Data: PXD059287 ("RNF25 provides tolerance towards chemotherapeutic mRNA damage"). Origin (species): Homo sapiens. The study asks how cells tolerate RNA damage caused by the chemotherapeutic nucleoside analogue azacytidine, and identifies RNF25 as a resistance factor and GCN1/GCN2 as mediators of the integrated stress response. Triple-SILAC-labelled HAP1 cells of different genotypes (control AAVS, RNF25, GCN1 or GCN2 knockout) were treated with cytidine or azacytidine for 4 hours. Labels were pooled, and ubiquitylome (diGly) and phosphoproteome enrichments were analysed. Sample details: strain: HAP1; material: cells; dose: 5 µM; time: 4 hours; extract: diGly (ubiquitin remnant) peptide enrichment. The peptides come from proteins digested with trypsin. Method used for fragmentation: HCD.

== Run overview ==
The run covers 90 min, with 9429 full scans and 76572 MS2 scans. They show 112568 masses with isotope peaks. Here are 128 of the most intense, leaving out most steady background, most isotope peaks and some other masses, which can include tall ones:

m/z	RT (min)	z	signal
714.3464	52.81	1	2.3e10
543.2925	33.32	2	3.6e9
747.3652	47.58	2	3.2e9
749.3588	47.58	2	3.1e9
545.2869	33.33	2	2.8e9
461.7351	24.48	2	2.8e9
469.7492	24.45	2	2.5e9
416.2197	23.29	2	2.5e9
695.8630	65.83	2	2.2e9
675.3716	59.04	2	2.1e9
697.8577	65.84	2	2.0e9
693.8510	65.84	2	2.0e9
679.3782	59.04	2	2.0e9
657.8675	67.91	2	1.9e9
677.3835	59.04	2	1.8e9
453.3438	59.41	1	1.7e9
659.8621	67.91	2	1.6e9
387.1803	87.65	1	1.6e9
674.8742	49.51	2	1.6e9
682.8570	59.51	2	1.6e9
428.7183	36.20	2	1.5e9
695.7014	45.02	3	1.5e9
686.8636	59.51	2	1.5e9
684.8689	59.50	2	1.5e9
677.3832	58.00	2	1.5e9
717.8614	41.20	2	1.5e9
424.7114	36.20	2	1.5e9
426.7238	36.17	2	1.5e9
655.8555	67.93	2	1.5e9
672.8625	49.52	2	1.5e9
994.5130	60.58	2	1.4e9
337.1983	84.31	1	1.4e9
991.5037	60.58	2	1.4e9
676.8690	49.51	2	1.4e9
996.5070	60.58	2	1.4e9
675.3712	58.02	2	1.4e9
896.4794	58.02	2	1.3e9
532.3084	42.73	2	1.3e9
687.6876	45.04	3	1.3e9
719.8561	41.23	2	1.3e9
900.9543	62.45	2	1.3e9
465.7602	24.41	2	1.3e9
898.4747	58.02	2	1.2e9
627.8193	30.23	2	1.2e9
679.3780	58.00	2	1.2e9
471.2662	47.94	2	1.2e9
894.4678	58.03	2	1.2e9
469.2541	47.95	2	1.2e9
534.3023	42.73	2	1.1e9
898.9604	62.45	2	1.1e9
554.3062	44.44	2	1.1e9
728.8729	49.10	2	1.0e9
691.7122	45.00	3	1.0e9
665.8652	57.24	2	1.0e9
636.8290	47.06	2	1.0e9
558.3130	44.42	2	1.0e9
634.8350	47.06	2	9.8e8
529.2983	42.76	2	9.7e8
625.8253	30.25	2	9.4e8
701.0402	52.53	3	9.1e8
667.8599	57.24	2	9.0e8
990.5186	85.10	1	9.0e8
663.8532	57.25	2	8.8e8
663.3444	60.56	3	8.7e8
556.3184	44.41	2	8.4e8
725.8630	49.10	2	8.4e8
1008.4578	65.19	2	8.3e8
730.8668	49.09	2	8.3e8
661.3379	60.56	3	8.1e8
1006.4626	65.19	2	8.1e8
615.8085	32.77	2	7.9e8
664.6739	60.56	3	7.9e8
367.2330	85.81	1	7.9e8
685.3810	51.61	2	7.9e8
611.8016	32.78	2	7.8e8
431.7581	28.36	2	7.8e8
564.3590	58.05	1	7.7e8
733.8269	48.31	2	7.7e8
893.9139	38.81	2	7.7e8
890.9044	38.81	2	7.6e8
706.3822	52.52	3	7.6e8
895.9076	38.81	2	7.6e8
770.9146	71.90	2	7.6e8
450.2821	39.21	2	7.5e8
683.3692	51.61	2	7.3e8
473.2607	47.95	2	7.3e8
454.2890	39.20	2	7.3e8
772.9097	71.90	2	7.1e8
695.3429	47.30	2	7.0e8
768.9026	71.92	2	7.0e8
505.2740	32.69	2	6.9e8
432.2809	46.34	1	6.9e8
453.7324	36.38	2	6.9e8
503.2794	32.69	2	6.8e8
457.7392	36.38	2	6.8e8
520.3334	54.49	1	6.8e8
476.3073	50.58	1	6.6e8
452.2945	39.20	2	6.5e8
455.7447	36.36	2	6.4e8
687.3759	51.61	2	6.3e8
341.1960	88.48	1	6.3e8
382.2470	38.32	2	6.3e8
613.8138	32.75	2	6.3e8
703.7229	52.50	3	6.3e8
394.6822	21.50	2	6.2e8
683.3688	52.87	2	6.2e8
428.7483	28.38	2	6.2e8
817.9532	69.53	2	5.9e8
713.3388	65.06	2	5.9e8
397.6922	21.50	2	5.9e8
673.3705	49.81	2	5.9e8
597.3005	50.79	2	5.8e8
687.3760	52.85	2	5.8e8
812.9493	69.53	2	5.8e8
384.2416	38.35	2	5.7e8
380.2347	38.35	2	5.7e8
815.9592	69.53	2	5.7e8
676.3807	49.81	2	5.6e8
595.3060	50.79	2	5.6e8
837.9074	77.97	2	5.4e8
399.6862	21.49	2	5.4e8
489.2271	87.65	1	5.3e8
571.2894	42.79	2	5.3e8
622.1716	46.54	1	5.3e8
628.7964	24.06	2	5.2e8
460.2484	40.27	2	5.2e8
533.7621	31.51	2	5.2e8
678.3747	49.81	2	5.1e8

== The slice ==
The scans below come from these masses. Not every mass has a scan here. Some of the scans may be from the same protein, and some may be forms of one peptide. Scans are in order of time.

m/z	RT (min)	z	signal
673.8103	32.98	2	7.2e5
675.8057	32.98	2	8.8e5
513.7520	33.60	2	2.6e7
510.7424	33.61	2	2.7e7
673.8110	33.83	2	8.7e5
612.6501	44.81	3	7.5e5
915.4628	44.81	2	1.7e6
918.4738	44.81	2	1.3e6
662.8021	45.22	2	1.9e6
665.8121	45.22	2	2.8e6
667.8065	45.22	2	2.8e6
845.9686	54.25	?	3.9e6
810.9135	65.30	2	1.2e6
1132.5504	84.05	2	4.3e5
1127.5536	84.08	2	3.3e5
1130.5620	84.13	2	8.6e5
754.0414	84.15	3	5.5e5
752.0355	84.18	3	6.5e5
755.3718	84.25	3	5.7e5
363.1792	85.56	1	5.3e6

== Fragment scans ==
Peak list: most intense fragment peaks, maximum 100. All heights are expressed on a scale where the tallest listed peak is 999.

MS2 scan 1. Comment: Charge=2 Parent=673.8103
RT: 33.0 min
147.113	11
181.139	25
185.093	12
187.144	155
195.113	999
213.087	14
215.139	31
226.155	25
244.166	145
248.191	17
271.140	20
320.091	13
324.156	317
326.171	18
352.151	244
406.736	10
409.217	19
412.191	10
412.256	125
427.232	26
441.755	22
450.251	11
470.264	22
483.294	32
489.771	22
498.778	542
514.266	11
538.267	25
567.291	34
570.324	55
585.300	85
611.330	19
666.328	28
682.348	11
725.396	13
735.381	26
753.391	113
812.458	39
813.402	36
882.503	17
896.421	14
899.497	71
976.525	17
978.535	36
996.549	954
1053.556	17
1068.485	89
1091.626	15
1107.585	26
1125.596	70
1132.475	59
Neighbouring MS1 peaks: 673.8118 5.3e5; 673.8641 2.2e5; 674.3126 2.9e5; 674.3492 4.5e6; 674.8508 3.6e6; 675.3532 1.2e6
Fragment assignments: 181.139 -> y1+, 538.267 -> y4+, 666.328 -> y5+, 813.402 -> y6+, 1132.475 -> y9+, 215.139 -> b2+, 1068.485 -> y9-CH4SO+, 187.144 -> a2+, 244.166 -> a3+
Candidates, best first: {"TIGDM(ox)FQNQDR(+6)": "55%"}
Source protein: Peptidyl-prolyl cis-trans isomerase FKBP10 (FKBP10, Q96AY3), if the peptide is right

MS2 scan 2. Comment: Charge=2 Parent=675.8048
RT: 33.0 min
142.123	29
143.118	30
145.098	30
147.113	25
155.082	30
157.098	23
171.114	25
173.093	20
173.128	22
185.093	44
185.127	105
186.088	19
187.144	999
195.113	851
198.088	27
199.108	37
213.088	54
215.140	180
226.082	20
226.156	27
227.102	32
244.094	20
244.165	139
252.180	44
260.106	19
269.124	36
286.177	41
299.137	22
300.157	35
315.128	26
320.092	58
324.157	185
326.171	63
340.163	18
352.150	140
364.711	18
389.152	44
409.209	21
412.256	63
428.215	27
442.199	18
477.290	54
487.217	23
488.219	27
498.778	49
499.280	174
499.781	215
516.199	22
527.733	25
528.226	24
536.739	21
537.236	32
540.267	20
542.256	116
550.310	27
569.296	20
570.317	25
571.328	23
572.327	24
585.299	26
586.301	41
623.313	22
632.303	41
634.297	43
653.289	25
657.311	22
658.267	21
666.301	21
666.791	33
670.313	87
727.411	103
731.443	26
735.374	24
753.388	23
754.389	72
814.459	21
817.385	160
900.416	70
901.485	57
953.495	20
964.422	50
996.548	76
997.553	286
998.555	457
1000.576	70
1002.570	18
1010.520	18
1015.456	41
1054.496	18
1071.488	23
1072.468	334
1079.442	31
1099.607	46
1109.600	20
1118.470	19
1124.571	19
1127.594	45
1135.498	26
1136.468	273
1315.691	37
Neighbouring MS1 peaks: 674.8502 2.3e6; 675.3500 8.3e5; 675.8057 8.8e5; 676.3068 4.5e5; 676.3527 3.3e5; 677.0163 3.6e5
Fragment assignments: 185.127 -> y1+, 300.157 -> y2+, 428.215 -> y3+, 542.256 -> y4+, 670.313 -> y5+, 817.385 -> y6+, 964.422 -> y7+, 1079.442 -> y8+, 1136.468 -> y9+, 215.140 -> b2+, 653.289 -> y5-NH3+, 900.416 -> y7-CH4SO+, 1072.468 -> y9-CH4SO+, 1118.470 -> y9-H2O+, 187.144 -> a2+, 244.165 -> a3+, 666.791 -> p-H2O++, 320.092 -> internal GDM(ox)
Candidates, best first: {"TIGDM(ox)FQNQDR(+10)": "99%"}
Source protein: Peptidyl-prolyl cis-trans isomerase FKBP10 (FKBP10, Q96AY3)

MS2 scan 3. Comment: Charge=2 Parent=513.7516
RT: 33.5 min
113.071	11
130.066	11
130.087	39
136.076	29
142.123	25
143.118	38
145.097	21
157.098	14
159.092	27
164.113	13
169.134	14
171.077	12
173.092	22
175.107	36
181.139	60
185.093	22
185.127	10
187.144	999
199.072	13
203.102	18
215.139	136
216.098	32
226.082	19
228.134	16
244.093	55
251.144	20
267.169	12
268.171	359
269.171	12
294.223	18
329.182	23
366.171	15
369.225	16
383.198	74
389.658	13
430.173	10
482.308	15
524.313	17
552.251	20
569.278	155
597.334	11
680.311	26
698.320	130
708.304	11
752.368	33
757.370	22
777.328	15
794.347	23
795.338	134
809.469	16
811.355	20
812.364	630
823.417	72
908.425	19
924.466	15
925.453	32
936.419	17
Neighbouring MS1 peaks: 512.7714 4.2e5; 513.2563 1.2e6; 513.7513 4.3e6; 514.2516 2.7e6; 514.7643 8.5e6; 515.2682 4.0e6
Fragment assignments: 181.139 -> y1+, 268.171 -> y2+, 383.198 -> y3+, 569.278 -> y4+, 698.320 -> y5+, 812.364 -> y6+, 925.453 -> y7+, 215.139 -> b2+, 329.182 -> b3+, 164.113 -> y1-NH3+, 251.144 -> y2-NH3+, 366.171 -> y3-NH3+, 552.251 -> y4-NH3+, 680.311 -> y5-H2O+, 794.347 -> y6-H2O+, 795.338 -> y6-NH3+, 908.425 -> y7-NH3+, 187.144 -> a2+, 216.098 -> internal NE-CO, 226.082 -> internal NE-H2O, 228.134 -> internal LN, 244.093 -> internal NE, 430.173 -> internal NEW, 159.092 -> immonium W
Candidates, best first: {"TLNEWDSR(+6)": "99%"}
Source protein: Eukaryotic translation initiation factor 3 subunit D (EIF3D, O15371)

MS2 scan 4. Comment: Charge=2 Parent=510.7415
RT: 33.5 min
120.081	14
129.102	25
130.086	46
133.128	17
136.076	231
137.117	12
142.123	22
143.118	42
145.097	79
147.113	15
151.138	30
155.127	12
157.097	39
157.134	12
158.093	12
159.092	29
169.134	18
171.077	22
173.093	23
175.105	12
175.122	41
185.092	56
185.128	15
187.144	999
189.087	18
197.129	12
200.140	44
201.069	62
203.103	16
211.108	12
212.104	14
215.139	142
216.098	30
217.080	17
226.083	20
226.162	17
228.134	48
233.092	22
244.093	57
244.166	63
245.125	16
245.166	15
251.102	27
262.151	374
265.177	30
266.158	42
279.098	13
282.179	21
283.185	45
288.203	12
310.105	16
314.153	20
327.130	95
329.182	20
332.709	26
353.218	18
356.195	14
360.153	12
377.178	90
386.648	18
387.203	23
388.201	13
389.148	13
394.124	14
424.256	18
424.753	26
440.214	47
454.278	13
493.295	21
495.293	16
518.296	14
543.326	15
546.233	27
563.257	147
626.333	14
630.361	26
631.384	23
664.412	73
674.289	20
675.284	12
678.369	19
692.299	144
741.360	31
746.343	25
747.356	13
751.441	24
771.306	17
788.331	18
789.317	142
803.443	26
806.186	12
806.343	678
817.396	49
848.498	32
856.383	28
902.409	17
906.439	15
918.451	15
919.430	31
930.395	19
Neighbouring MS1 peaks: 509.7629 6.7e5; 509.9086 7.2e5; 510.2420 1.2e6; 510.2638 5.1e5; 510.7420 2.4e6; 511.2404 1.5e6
Against scan 3, this peptide measures about 6.02 Da lighter. The peaks in common include scan 3's b2+ and b3+. Shifted by that mass: scan 3's y2+ to 262.151, y3+ to 377.178, y4+ to 563.257, y5+ to 692.299, y6+ to 806.343.
Fragment assignments: 262.151 -> y2+, 377.178 -> y3+, 563.257 -> y4+, 692.299 -> y5+, 806.343 -> y6+, 919.430 -> y7+, 215.139 -> b2+, 329.182 -> b3+, 158.093 -> y1-NH3+, 245.125 -> y2-NH3+, 360.153 -> y3-NH3+, 546.233 -> y4-NH3+, 674.289 -> y5-H2O+, 788.331 -> y6-H2O+, 789.317 -> y6-NH3+, 902.409 -> y7-NH3+, 197.129 -> b2-H2O+, 440.214 -> b4-H2O+, 187.144 -> a2+, 200.140 -> internal LN-CO, 216.098 -> internal NE-CO, 226.083 -> internal NE-H2O, 228.134 -> internal LN, 244.093 -> internal NE, 389.148 -> internal WDS, 159.092 -> immonium W
Candidates, best first: {"TLNEWDSR": "99%"}
Source protein: Eukaryotic translation initiation factor 3 subunit D (EIF3D, O15371)

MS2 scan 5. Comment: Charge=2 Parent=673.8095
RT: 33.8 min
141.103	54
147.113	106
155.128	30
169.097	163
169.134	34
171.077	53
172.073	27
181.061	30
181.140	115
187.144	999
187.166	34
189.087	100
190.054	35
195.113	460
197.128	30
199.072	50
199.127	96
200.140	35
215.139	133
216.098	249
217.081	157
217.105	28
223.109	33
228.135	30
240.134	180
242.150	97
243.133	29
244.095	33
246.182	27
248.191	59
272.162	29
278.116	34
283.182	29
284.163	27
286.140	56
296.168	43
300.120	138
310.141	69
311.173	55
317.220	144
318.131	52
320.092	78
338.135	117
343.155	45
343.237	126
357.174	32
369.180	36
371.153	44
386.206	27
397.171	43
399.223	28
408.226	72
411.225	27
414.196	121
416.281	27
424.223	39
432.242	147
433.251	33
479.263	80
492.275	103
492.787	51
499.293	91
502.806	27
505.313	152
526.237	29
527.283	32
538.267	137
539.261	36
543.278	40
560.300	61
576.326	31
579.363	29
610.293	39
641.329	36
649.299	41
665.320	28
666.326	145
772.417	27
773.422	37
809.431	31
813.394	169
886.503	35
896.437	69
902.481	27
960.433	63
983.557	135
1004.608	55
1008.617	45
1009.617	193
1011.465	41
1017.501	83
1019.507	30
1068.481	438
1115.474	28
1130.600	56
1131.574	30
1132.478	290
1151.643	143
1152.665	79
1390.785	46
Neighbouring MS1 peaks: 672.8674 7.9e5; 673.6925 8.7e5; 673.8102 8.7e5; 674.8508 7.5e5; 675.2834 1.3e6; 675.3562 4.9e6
Against scan 2, this peptide measures about 3.99 Da lighter. Recurring here: scan 2's b2+. Moved by the same mass: scan 2's y1+ to 181.140, y2+ to 296.168, y3+ to 424.223, y4+ to 538.267, y5+ to 666.326.
Fragment assignments: 181.140 -> y1+, 296.168 -> y2+, 424.223 -> y3+, 538.267 -> y4+, 666.326 -> y5+, 813.394 -> y6+, 960.433 -> y7+, 1132.478 -> y9+, 215.139 -> b2+, 272.162 -> b3+, 649.299 -> y5-NH3+, 896.437 -> y7-CH4SO+, 1011.465 -> y8-CH4SO+, 1068.481 -> y9-CH4SO+, 197.128 -> b2-H2O+, 369.180 -> b4-H2O+, 187.144 -> a2+, 286.140 -> internal IGD, 320.092 -> internal GDM(ox)
Candidates, best first: {"TIGDM(ox)FQNQDR(+6)": "99%"}
Source protein: Peptidyl-prolyl cis-trans isomerase FKBP10 (FKBP10, Q96AY3)

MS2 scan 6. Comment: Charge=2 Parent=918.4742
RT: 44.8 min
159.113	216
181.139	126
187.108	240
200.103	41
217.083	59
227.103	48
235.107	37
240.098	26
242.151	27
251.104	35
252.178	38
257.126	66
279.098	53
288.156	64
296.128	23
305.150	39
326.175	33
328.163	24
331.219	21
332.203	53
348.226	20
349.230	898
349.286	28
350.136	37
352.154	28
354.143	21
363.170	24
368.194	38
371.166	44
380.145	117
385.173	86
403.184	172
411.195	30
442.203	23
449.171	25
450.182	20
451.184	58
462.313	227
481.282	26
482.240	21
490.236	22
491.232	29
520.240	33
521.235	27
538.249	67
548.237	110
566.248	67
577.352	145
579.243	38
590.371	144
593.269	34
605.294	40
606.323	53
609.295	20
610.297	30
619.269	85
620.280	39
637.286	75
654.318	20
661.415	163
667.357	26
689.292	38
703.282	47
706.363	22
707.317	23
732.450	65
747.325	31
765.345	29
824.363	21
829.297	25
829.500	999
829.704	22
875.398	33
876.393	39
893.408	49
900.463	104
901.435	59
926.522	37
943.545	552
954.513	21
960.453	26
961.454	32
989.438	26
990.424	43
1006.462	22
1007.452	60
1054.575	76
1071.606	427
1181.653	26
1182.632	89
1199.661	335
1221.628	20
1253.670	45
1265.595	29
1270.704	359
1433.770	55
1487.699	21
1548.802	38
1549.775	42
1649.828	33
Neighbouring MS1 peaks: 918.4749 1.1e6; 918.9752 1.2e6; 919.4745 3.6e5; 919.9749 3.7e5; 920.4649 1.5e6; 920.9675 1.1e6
Fragment assignments: 181.139 -> y1+, 252.178 -> y2+, 349.230 -> y3+, 462.313 -> y4+, 590.371 -> y5+, 661.415 -> y6+, 732.450 -> y7+, 829.500 -> y8+, 943.545 -> y9+, 1071.606 -> y10+, 1199.661 -> y11+, 1270.704 -> y12+, 1433.770 -> y13+, 1548.802 -> y14+, 1649.828 -> y15+, 187.108 -> b2+, 288.156 -> b3+, 403.184 -> b4+, 566.248 -> b5+, 637.286 -> b6+, 765.345 -> b7+, 893.408 -> b8+, 1007.452 -> b9+, 1487.699 -> b14+, 331.219 -> y3-H2O+, 332.203 -> y3-NH3+, 926.522 -> y9-NH3+, 1054.575 -> y10-NH3+, 1182.632 -> y11-NH3+, 1253.670 -> y12-NH3+, 385.173 -> b4-H2O+, 548.237 -> b5-H2O+, 619.269 -> b6-H2O+, 747.325 -> b7-H2O+, 875.398 -> b8-H2O+, 989.438 -> b9-H2O+, 990.424 -> b9-NH3+, 159.113 -> a2+, 538.249 -> a5+, 200.103 -> internal AQ, 217.083 -> internal TD, 235.107 -> internal YA, 242.151 -> internal QI, 251.104 -> internal DY-CO, 257.126 -> internal QQ, 279.098 -> internal DY, 328.163 -> internal AQQ, 350.136 -> internal DYA, 363.170 -> internal YAQ, 368.194 -> internal PAAQ, 371.166 -> internal QQN, 380.145 -> internal TDY, 442.203 -> internal AQQN, 451.184 -> internal TDYA, 481.282 -> internal PAAQI
Candidates, best first: {"SVTDYAQQNPAAQIPAR(+6)": "99%"}
Source protein: Isoform 6 of Unconventional myosin-VI (MYO6, Q9UM54-6)

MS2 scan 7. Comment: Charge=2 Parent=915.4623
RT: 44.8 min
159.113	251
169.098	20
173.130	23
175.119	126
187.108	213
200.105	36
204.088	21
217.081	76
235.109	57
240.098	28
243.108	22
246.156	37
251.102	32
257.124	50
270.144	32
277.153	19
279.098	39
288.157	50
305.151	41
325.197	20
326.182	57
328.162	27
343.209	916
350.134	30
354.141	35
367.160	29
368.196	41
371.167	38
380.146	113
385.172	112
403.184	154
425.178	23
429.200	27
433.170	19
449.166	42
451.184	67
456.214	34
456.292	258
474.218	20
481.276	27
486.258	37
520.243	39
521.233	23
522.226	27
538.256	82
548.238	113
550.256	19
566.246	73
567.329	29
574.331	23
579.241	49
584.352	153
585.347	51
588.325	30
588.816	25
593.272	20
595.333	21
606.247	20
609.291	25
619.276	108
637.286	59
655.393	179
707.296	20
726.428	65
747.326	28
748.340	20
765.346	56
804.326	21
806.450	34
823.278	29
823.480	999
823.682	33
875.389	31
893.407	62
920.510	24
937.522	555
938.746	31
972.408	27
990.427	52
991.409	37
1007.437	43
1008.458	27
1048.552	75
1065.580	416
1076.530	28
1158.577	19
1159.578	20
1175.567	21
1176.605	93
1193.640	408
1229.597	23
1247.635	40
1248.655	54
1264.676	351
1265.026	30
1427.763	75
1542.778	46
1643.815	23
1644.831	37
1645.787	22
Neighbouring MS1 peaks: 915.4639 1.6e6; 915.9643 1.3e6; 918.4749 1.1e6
Against scan 6, this peptide measures about 6.02 Da lighter. Recurring here: scan 6's b2+, b3+, b4+, b5+, b6+, b7+, b8+ and b9+. Moved by the same mass: that scan's y1+ to 175.119, y2+ to 246.156, y3+ to 343.209, y4+ to 456.292, y5+ to 584.352.
Fragment assignments: 175.119 -> y1+, 246.156 -> y2+, 343.209 -> y3+, 456.292 -> y4+, 584.352 -> y5+, 655.393 -> y6+, 726.428 -> y7+, 823.480 -> y8+, 937.522 -> y9+, 1065.580 -> y10+, 1193.640 -> y11+, 1264.676 -> y12+, 1542.778 -> y14+, 1643.815 -> y15+, 187.108 -> b2+, 288.157 -> b3+, 403.184 -> b4+, 566.246 -> b5+, 637.286 -> b6+, 765.346 -> b7+, 893.407 -> b8+, 1007.437 -> b9+, 325.197 -> y3-H2O+, 326.182 -> y3-NH3+, 567.329 -> y5-NH3+, 806.450 -> y8-NH3+, 1048.552 -> y10-NH3+, 1176.605 -> y11-NH3+, 588.816 -> y11-NH3++, 169.098 -> b2-H2O+, 270.144 -> b3-H2O+, 385.172 -> b4-H2O+, 548.238 -> b5-H2O+, 619.276 -> b6-H2O+, 747.326 -> b7-H2O+, 875.389 -> b8-H2O+, 990.427 -> b9-NH3+, 159.113 -> a2+, 609.291 -> a6+, 200.105 -> internal AQ, 217.081 -> internal TD, 235.109 -> internal YA, 243.108 -> internal QN, 251.102 -> internal DY-CO, 257.124 -> internal QQ, 279.098 -> internal DY, 328.162 -> internal AQQ, 350.134 -> internal DYA, 368.196 -> internal PAAQ, 371.167 -> internal QQN, 380.146 -> internal TDY, 451.184 -> internal TDYA, 481.276 -> internal PAAQI, 1644.831 -> y15+ M+1
Candidates, best first: {"SVTDYAQQNPAAQIPAR": "99%"}
Source protein: Isoform 6 of Unconventional myosin-VI (MYO6, Q9UM54-6)

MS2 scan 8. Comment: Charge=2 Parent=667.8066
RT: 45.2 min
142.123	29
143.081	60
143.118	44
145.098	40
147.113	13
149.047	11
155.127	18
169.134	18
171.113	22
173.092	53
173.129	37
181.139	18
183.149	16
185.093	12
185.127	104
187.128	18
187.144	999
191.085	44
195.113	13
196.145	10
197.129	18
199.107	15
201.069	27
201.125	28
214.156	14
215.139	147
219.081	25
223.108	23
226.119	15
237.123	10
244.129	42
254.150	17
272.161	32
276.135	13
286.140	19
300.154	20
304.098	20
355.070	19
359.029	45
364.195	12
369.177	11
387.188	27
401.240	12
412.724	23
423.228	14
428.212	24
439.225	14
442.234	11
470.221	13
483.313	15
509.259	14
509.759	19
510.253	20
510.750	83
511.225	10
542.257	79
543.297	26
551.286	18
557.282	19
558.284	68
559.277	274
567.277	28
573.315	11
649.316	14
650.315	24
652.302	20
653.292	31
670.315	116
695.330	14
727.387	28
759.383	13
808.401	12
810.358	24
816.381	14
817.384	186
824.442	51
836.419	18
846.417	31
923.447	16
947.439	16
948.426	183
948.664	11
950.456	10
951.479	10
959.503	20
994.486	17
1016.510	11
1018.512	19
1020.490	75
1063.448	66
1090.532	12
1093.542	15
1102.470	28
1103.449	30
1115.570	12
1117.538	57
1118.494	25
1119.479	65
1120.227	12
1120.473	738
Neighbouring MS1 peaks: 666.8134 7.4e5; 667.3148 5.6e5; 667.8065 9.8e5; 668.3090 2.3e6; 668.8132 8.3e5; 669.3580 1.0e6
Against scan 2, this peptide measures about 16.00 Da lighter. The peaks in common include scan 2's b2+, y1+, y2+, y3+, y4+, y5+ and y6+. Moved by the same mass: that scan's y7+ to 948.426, y8+ to 1063.448, y9+ to 1120.473.
Fragment assignments: 185.127 -> y1+, 300.154 -> y2+, 428.212 -> y3+, 542.257 -> y4+, 670.315 -> y5+, 817.384 -> y6+, 948.426 -> y7+, 1063.448 -> y8+, 1120.473 -> y9+, 215.139 -> b2+, 272.161 -> b3+, 387.188 -> b4+, 652.302 -> y5-H2O+, 653.292 -> y5-NH3+, 1102.470 -> y9-H2O+, 1103.449 -> y9-NH3+, 197.129 -> b2-H2O+, 254.150 -> b3-H2O+, 369.177 -> b4-H2O+, 187.144 -> a2+, 143.118 -> internal IG-CO, 171.113 -> internal IG, 276.135 -> internal FQ, 286.140 -> internal IGD, 304.098 -> internal GDM
Candidates, best first: {"TIGDMFQNQDR(+10)": "99%"}
Source protein: Peptidyl-prolyl cis-trans isomerase FKBP10 (FKBP10, Q96AY3)

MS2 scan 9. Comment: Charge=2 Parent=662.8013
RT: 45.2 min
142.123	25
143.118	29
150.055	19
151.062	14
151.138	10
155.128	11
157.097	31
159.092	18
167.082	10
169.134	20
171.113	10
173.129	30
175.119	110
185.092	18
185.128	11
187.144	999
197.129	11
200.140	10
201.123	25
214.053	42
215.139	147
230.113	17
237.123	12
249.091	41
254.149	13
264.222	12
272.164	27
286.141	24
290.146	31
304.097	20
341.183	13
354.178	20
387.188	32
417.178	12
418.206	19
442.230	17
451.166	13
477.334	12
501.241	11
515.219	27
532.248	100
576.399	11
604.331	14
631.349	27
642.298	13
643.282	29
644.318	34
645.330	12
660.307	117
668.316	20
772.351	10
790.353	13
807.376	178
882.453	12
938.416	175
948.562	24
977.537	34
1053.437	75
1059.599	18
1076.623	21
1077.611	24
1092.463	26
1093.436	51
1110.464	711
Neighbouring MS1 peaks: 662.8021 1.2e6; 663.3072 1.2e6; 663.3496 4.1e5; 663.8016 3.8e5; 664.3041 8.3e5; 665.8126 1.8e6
Against scan 8, the neutral mass is about 10.01 Da lighter. Recurring here: scan 8's b2+, b3+ and b4+. Shifted by that mass: scan 8's y1+ to 175.119, y2+ to 290.146, y3+ to 418.206, y4+ to 532.248, y5+ to 660.307.
Fragment assignments: 175.119 -> y1+, 290.146 -> y2+, 418.206 -> y3+, 532.248 -> y4+, 660.307 -> y5+, 807.376 -> y6+, 938.416 -> y7+, 1053.437 -> y8+, 1110.464 -> y9+, 215.139 -> b2+, 272.164 -> b3+, 387.188 -> b4+, 515.219 -> y4-NH3+, 642.298 -> y5-H2O+, 643.282 -> y5-NH3+, 790.353 -> y6-NH3+, 1092.463 -> y9-H2O+, 1093.436 -> y9-NH3+, 197.129 -> b2-H2O+, 254.149 -> b3-H2O+, 187.144 -> a2+, 143.118 -> internal IG-CO, 171.113 -> internal IG, 286.141 -> internal IGD, 304.097 -> internal GDM, 417.178 -> internal IGDM, 451.166 -> internal GDMF
Candidates, best first: {"TIGDMFQNQDR": "99%"}
Source protein: Peptidyl-prolyl cis-trans isomerase FKBP10 (FKBP10, Q96AY3)

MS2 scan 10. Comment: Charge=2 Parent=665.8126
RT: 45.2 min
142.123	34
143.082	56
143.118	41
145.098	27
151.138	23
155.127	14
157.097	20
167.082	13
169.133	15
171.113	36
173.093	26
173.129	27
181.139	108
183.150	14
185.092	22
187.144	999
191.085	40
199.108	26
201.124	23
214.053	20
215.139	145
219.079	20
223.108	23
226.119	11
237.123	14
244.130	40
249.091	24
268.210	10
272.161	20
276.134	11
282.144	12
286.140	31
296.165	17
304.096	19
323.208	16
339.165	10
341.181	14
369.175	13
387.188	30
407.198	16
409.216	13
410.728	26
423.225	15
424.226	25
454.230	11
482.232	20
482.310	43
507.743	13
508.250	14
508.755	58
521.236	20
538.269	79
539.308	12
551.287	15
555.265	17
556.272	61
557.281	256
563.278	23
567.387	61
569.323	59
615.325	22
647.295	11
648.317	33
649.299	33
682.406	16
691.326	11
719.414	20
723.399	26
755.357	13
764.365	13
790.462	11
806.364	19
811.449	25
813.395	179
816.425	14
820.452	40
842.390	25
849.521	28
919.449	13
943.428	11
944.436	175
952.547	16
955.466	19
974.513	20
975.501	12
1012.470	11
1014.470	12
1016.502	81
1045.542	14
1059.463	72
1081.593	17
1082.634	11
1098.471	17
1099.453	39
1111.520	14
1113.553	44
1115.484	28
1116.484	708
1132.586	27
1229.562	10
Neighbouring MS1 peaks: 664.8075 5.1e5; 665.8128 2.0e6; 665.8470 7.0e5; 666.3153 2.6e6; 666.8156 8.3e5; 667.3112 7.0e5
Relative to scan 9, the neutral mass is about 6.02 Da heavier. The peaks in common include that scan's b2+, b3+ and b4+. Shifted by that mass: scan 9's y1+ to 181.139, y2+ to 296.165, y3+ to 424.226, y4+ to 538.269, y6+ to 813.395.
Fragment assignments: 181.139 -> y1+, 296.165 -> y2+, 424.226 -> y3+, 538.269 -> y4+, 813.395 -> y6+, 407.198 -> y6++, 944.436 -> y7+, 1059.463 -> y8+, 1116.484 -> y9+, 1229.562 -> y10+, 215.139 -> b2+, 272.161 -> b3+, 387.188 -> b4+, 648.317 -> y5-H2O+, 649.299 -> y5-NH3+, 1098.471 -> y9-H2O+, 1099.453 -> y9-NH3+, 369.175 -> b4-H2O+, 187.144 -> a2+, 143.118 -> internal IG-CO, 171.113 -> internal IG, 276.134 -> internal FQ, 286.140 -> internal IGD, 304.096 -> internal GDM
Candidates, best first: {"TIGDMFQNQDR(+6)": "99%"}
Source protein: Peptidyl-prolyl cis-trans isomerase FKBP10 (FKBP10, Q96AY3)

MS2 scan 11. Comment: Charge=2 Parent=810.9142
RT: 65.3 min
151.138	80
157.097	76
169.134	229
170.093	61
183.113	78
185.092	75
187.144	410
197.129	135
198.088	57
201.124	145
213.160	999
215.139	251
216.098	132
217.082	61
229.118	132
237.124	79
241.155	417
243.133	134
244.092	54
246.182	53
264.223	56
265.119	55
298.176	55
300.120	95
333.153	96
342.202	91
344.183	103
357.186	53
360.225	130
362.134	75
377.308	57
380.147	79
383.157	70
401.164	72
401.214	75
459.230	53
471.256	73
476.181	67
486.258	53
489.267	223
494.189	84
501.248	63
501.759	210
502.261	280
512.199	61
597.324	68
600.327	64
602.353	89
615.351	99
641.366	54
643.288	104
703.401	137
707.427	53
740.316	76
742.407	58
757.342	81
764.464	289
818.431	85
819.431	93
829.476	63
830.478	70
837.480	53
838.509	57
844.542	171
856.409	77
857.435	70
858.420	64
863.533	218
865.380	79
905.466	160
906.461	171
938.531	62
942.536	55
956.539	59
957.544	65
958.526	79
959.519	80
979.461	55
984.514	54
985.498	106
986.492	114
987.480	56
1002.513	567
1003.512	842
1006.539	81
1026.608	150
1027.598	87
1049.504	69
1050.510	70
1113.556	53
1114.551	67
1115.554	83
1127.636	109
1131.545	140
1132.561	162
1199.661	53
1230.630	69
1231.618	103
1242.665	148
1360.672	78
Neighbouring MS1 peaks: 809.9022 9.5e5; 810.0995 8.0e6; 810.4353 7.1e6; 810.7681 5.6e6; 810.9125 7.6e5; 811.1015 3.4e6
Fragment assignments: 151.138 -> y1+, 264.223 -> y2+, 377.308 -> y3+, 764.464 -> y7+, 863.533 -> y8+, 1026.608 -> y9+, 1127.636 -> y10+, 1242.665 -> y11+, 216.098 -> b3+, 494.189 -> b5+, 198.088 -> b3-H2O+, 476.181 -> b5-H2O+
Candidates, best first: {"GGTYDTYVGSGWLIK(+4)": "90%"}
Source protein: Peptidyl-prolyl cis-trans isomerase FKBP10 (FKBP10, Q96AY3)

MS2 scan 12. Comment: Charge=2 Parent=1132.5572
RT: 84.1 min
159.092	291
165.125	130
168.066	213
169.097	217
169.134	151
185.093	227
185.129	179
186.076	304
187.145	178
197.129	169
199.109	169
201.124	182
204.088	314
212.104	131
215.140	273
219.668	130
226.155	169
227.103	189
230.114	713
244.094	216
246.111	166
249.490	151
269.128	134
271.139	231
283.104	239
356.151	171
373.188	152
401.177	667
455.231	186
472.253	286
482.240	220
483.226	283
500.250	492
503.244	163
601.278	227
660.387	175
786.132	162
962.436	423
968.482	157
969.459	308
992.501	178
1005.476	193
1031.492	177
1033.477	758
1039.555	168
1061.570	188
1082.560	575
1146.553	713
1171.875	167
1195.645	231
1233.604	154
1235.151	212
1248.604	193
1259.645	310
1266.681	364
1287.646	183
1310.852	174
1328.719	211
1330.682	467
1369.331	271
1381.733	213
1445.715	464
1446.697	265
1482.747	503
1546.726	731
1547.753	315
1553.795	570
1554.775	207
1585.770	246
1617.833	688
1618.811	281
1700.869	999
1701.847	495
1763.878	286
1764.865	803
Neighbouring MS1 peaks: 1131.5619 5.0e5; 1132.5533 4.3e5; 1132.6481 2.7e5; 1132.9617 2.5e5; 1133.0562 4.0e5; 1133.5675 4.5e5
Fragment assignments: 185.129 -> y1+, 601.278 -> y4+, 962.436 -> y7+, 1033.477 -> y8+, 1146.553 -> y9+, 1259.645 -> y10+, 1330.682 -> y11+, 1445.715 -> y12+, 1546.726 -> y13+, 1764.865 -> y15+, 230.114 -> b2+, 401.177 -> b4+, 500.250 -> b5+, 1005.476 -> b10+, 1082.560 -> y9-CH4SO+, 1195.645 -> y10-CH4SO+, 1266.681 -> y11-CH4SO+, 1553.795 -> y14-CH4SO+, 1700.869 -> y15-CH4SO+, 212.104 -> b2-H2O+, 269.128 -> b3-H2O+, 482.240 -> b5-H2O+, 483.226 -> b5-NH3+, 373.188 -> a4+, 472.253 -> a5+, 271.139 -> internal GNV
Candidates, best first: {"TQGNVFATDAILATLM[+15.9949]SC[+125.0477]TR[+10.0083]": "90%"}
Source protein: Eukaryotic translation initiation factor 3 subunit D (EIF3D, O15371)

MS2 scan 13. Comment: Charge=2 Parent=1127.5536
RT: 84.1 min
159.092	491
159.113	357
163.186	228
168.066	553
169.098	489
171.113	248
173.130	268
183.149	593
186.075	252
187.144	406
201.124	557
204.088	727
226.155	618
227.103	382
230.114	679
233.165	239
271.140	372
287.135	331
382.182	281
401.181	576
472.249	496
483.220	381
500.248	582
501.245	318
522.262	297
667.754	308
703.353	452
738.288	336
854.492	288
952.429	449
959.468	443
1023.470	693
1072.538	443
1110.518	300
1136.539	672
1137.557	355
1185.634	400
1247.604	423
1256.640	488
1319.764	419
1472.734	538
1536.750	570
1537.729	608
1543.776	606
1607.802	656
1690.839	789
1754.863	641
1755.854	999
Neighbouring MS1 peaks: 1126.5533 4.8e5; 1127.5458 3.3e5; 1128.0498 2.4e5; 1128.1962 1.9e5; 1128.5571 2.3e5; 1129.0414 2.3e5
Compared with scan 12, the neutral mass is about 10.01 Da lighter. Shared peaks include that scan's b2+, b4+ and b5+. Moved by the same mass: scan 12's y7+ to 952.429, y8+ to 1023.470, y9+ to 1136.539, y13+ to 1536.750, y15+ to 1754.863.
Fragment assignments: 738.288 -> y5+, 952.429 -> y7+, 1023.470 -> y8+, 1136.539 -> y9+, 1536.750 -> y13+, 1607.802 -> y14+, 1754.863 -> y15+, 230.114 -> b2+, 287.135 -> b3+, 401.181 -> b4+, 500.248 -> b5+, 959.468 -> y8-CH4SO+, 1185.634 -> y10-CH4SO+, 483.220 -> b5-NH3+, 271.140 -> internal GNV, 1755.854 -> y15+ M+1
Candidates, best first: {"TQGNVFATDAILATLM[+15.9949]SC[+125.0477]TR": "90%"}
Source protein: Eukaryotic translation initiation factor 3 subunit D (EIF3D, O15371)

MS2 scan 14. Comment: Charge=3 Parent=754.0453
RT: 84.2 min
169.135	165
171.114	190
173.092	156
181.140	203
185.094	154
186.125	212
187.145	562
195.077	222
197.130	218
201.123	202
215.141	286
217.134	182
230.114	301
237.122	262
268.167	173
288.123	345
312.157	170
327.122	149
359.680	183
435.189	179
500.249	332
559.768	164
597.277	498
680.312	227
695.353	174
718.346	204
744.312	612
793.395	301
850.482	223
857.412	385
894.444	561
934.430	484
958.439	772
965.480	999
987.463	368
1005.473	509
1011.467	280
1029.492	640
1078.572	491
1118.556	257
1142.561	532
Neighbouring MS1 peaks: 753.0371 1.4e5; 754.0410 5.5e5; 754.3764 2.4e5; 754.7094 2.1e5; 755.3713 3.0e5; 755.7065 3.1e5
Relative to scan 13, the neutral mass is about 6.02 Da heavier. The peaks in common include scan 13's b2+ and b5+. Shifted by that mass: scan 13's y5+ to 744.312, y7+ to 958.439, y8+ to 1029.492, y9+ to 1142.561.
Fragment assignments: 181.140 -> y1+, 597.277 -> y4+, 744.312 -> y5+, 857.412 -> y6+, 958.439 -> y7+, 1029.492 -> y8+, 1142.561 -> y9+, 230.114 -> b2+, 500.249 -> b5+, 718.346 -> b7+, 934.430 -> b9+, 1005.473 -> b10+, 1118.556 -> b11+, 680.312 -> y5-CH4SO+, 793.395 -> y6-CH4SO+, 894.444 -> y7-CH4SO+, 965.480 -> y8-CH4SO+, 1011.467 -> y8-H2O+, 1078.572 -> y9-CH4SO+, 987.463 -> b10-H2O+, 173.092 -> internal AT, 187.145 -> internal TL-CO, 197.130 -> internal TL-H2O, 215.141 -> internal TL, 435.189 -> internal FATD
Candidates, best first: {"TQGNVFATDAILATLM[+15.9949]SC[+125.0477]TR[+6.0201]": "90%"}
Source protein: Eukaryotic translation initiation factor 3 subunit D (EIF3D, O15371)

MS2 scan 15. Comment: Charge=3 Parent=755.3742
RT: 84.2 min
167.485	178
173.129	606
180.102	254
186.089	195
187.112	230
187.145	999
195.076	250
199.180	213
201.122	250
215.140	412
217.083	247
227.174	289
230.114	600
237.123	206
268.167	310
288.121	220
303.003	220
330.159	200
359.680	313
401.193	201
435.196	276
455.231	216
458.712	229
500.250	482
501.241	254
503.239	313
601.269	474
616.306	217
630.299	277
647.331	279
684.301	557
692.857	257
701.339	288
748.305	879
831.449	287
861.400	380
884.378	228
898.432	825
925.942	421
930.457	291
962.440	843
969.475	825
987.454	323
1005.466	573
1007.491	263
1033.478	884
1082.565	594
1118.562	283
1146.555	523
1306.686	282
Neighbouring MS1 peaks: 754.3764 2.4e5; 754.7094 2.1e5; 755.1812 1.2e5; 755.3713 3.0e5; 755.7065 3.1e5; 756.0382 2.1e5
Same neutral mass as scan 12, at another charge and at about the same time. Recurring here: scan 12's b2+, b5+, b10+, y4+, y7+, y8+ and y9+.
Fragment assignments: 601.269 -> y4+, 748.305 -> y5+, 861.400 -> y6+, 962.440 -> y7+, 1033.478 -> y8+, 1146.555 -> y9+, 230.114 -> b2+, 500.250 -> b5+, 647.331 -> b6+, 1005.466 -> b10+, 1118.562 -> b11+, 268.167 -> y2-H2O+, 969.475 -> y8-CH4SO+, 1082.565 -> y9-CH4SO+, 630.299 -> b6-NH3+, 701.339 -> b7-NH3+, 987.454 -> b10-H2O+, 288.121 -> internal ATD
Candidates, best first: {"TQGNVFATDAILATLM[+15.9949]SC[+125.0477]TR[+10.0083]": "90%"}
Source protein: Eukaryotic translation initiation factor 3 subunit D (EIF3D, O15371)

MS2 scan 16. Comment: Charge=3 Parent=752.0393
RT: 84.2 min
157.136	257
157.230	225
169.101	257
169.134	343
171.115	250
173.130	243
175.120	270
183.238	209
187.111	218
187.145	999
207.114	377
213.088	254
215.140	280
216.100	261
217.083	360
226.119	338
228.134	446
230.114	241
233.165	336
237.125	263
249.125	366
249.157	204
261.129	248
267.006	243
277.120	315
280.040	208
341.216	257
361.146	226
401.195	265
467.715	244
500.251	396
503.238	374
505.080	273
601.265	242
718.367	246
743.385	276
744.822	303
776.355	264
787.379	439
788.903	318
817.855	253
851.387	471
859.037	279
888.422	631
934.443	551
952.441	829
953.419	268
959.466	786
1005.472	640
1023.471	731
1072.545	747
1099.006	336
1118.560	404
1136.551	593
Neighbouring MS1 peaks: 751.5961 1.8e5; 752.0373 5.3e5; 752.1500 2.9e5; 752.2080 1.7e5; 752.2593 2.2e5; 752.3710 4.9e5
Same neutral mass as scan 13, at another charge and at about the same time. Recurring here: scan 13's b2+, b5+, y7+, y8+ and y9+.
Fragment assignments: 175.120 -> y1+, 851.387 -> y6+, 952.441 -> y7+, 1023.471 -> y8+, 1136.551 -> y9+, 230.114 -> b2+, 500.251 -> b5+, 718.367 -> b7+, 934.443 -> b9+, 1005.472 -> b10+, 1118.560 -> b11+, 361.146 -> y5-NH3++, 467.715 -> y7-H2O++, 959.466 -> y8-CH4SO+, 503.238 -> y8-H2O++, 213.088 -> b2-NH3+
Candidates, best first: {"TQGNVFATDAILATLM[+15.9949]SC[+125.0477]TR": "90%"}
Source protein: Eukaryotic translation initiation factor 3 subunit D (EIF3D, O15371)

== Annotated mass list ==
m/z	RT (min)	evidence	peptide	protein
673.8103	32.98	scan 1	TIGDM(ox)FQNQDR(+6) (uncertain)	FKBP10, if the peptide is right
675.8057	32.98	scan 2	TIGDM(ox)FQNQDR(+10)	FKBP10
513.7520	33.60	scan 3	TLNEWDSR(+6)	EIF3D
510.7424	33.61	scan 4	TLNEWDSR	EIF3D
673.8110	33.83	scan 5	TIGDM(ox)FQNQDR(+6)	FKBP10
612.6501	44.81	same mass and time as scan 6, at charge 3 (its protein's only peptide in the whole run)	SVTDYAQQNPAAQIPAR(+6)	MYO6 (rests on one peptide)
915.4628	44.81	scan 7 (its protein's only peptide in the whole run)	SVTDYAQQNPAAQIPAR	MYO6 (rests on one peptide)
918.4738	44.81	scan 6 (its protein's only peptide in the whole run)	SVTDYAQQNPAAQIPAR(+6)	MYO6 (rests on one peptide)
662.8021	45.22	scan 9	TIGDMFQNQDR	FKBP10
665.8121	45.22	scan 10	TIGDMFQNQDR(+6)	FKBP10
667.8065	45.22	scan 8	TIGDMFQNQDR(+10)	FKBP10
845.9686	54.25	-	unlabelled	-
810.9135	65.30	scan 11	GGTYDTYVGSGWLIK(+4)	FKBP10
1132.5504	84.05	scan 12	TQGNVFATDAILATLM[+15.9949]SC[+125.0477]TR[+10.0083]	EIF3D
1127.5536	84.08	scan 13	TQGNVFATDAILATLM[+15.9949]SC[+125.0477]TR	EIF3D
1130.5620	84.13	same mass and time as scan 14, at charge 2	TQGNVFATDAILATLM[+15.9949]SC[+125.0477]TR[+6.0201]	EIF3D
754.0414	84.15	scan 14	TQGNVFATDAILATLM[+15.9949]SC[+125.0477]TR[+6.0201]	EIF3D
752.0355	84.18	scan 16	TQGNVFATDAILATLM[+15.9949]SC[+125.0477]TR	EIF3D
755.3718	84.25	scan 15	TQGNVFATDAILATLM[+15.9949]SC[+125.0477]TR[+10.0083]	EIF3D
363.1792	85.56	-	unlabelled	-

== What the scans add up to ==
- Scans 2, 5, 8, 9, 10 and 11: 2 peptides of Peptidyl-prolyl cis-trans isomerase FKBP10 (FKBP10, Q96AY3). These scans cover residues 198-212 and 546-556 of its 582 residues. Scan 1 may belong here too.
- Scans 3, 4, 12, 13, 14, 15 and 16: 2 peptides of Eukaryotic translation initiation factor 3 subunit D (EIF3D, O15371). These scans cover residues 241-260 and 395-402 of its 548 residues.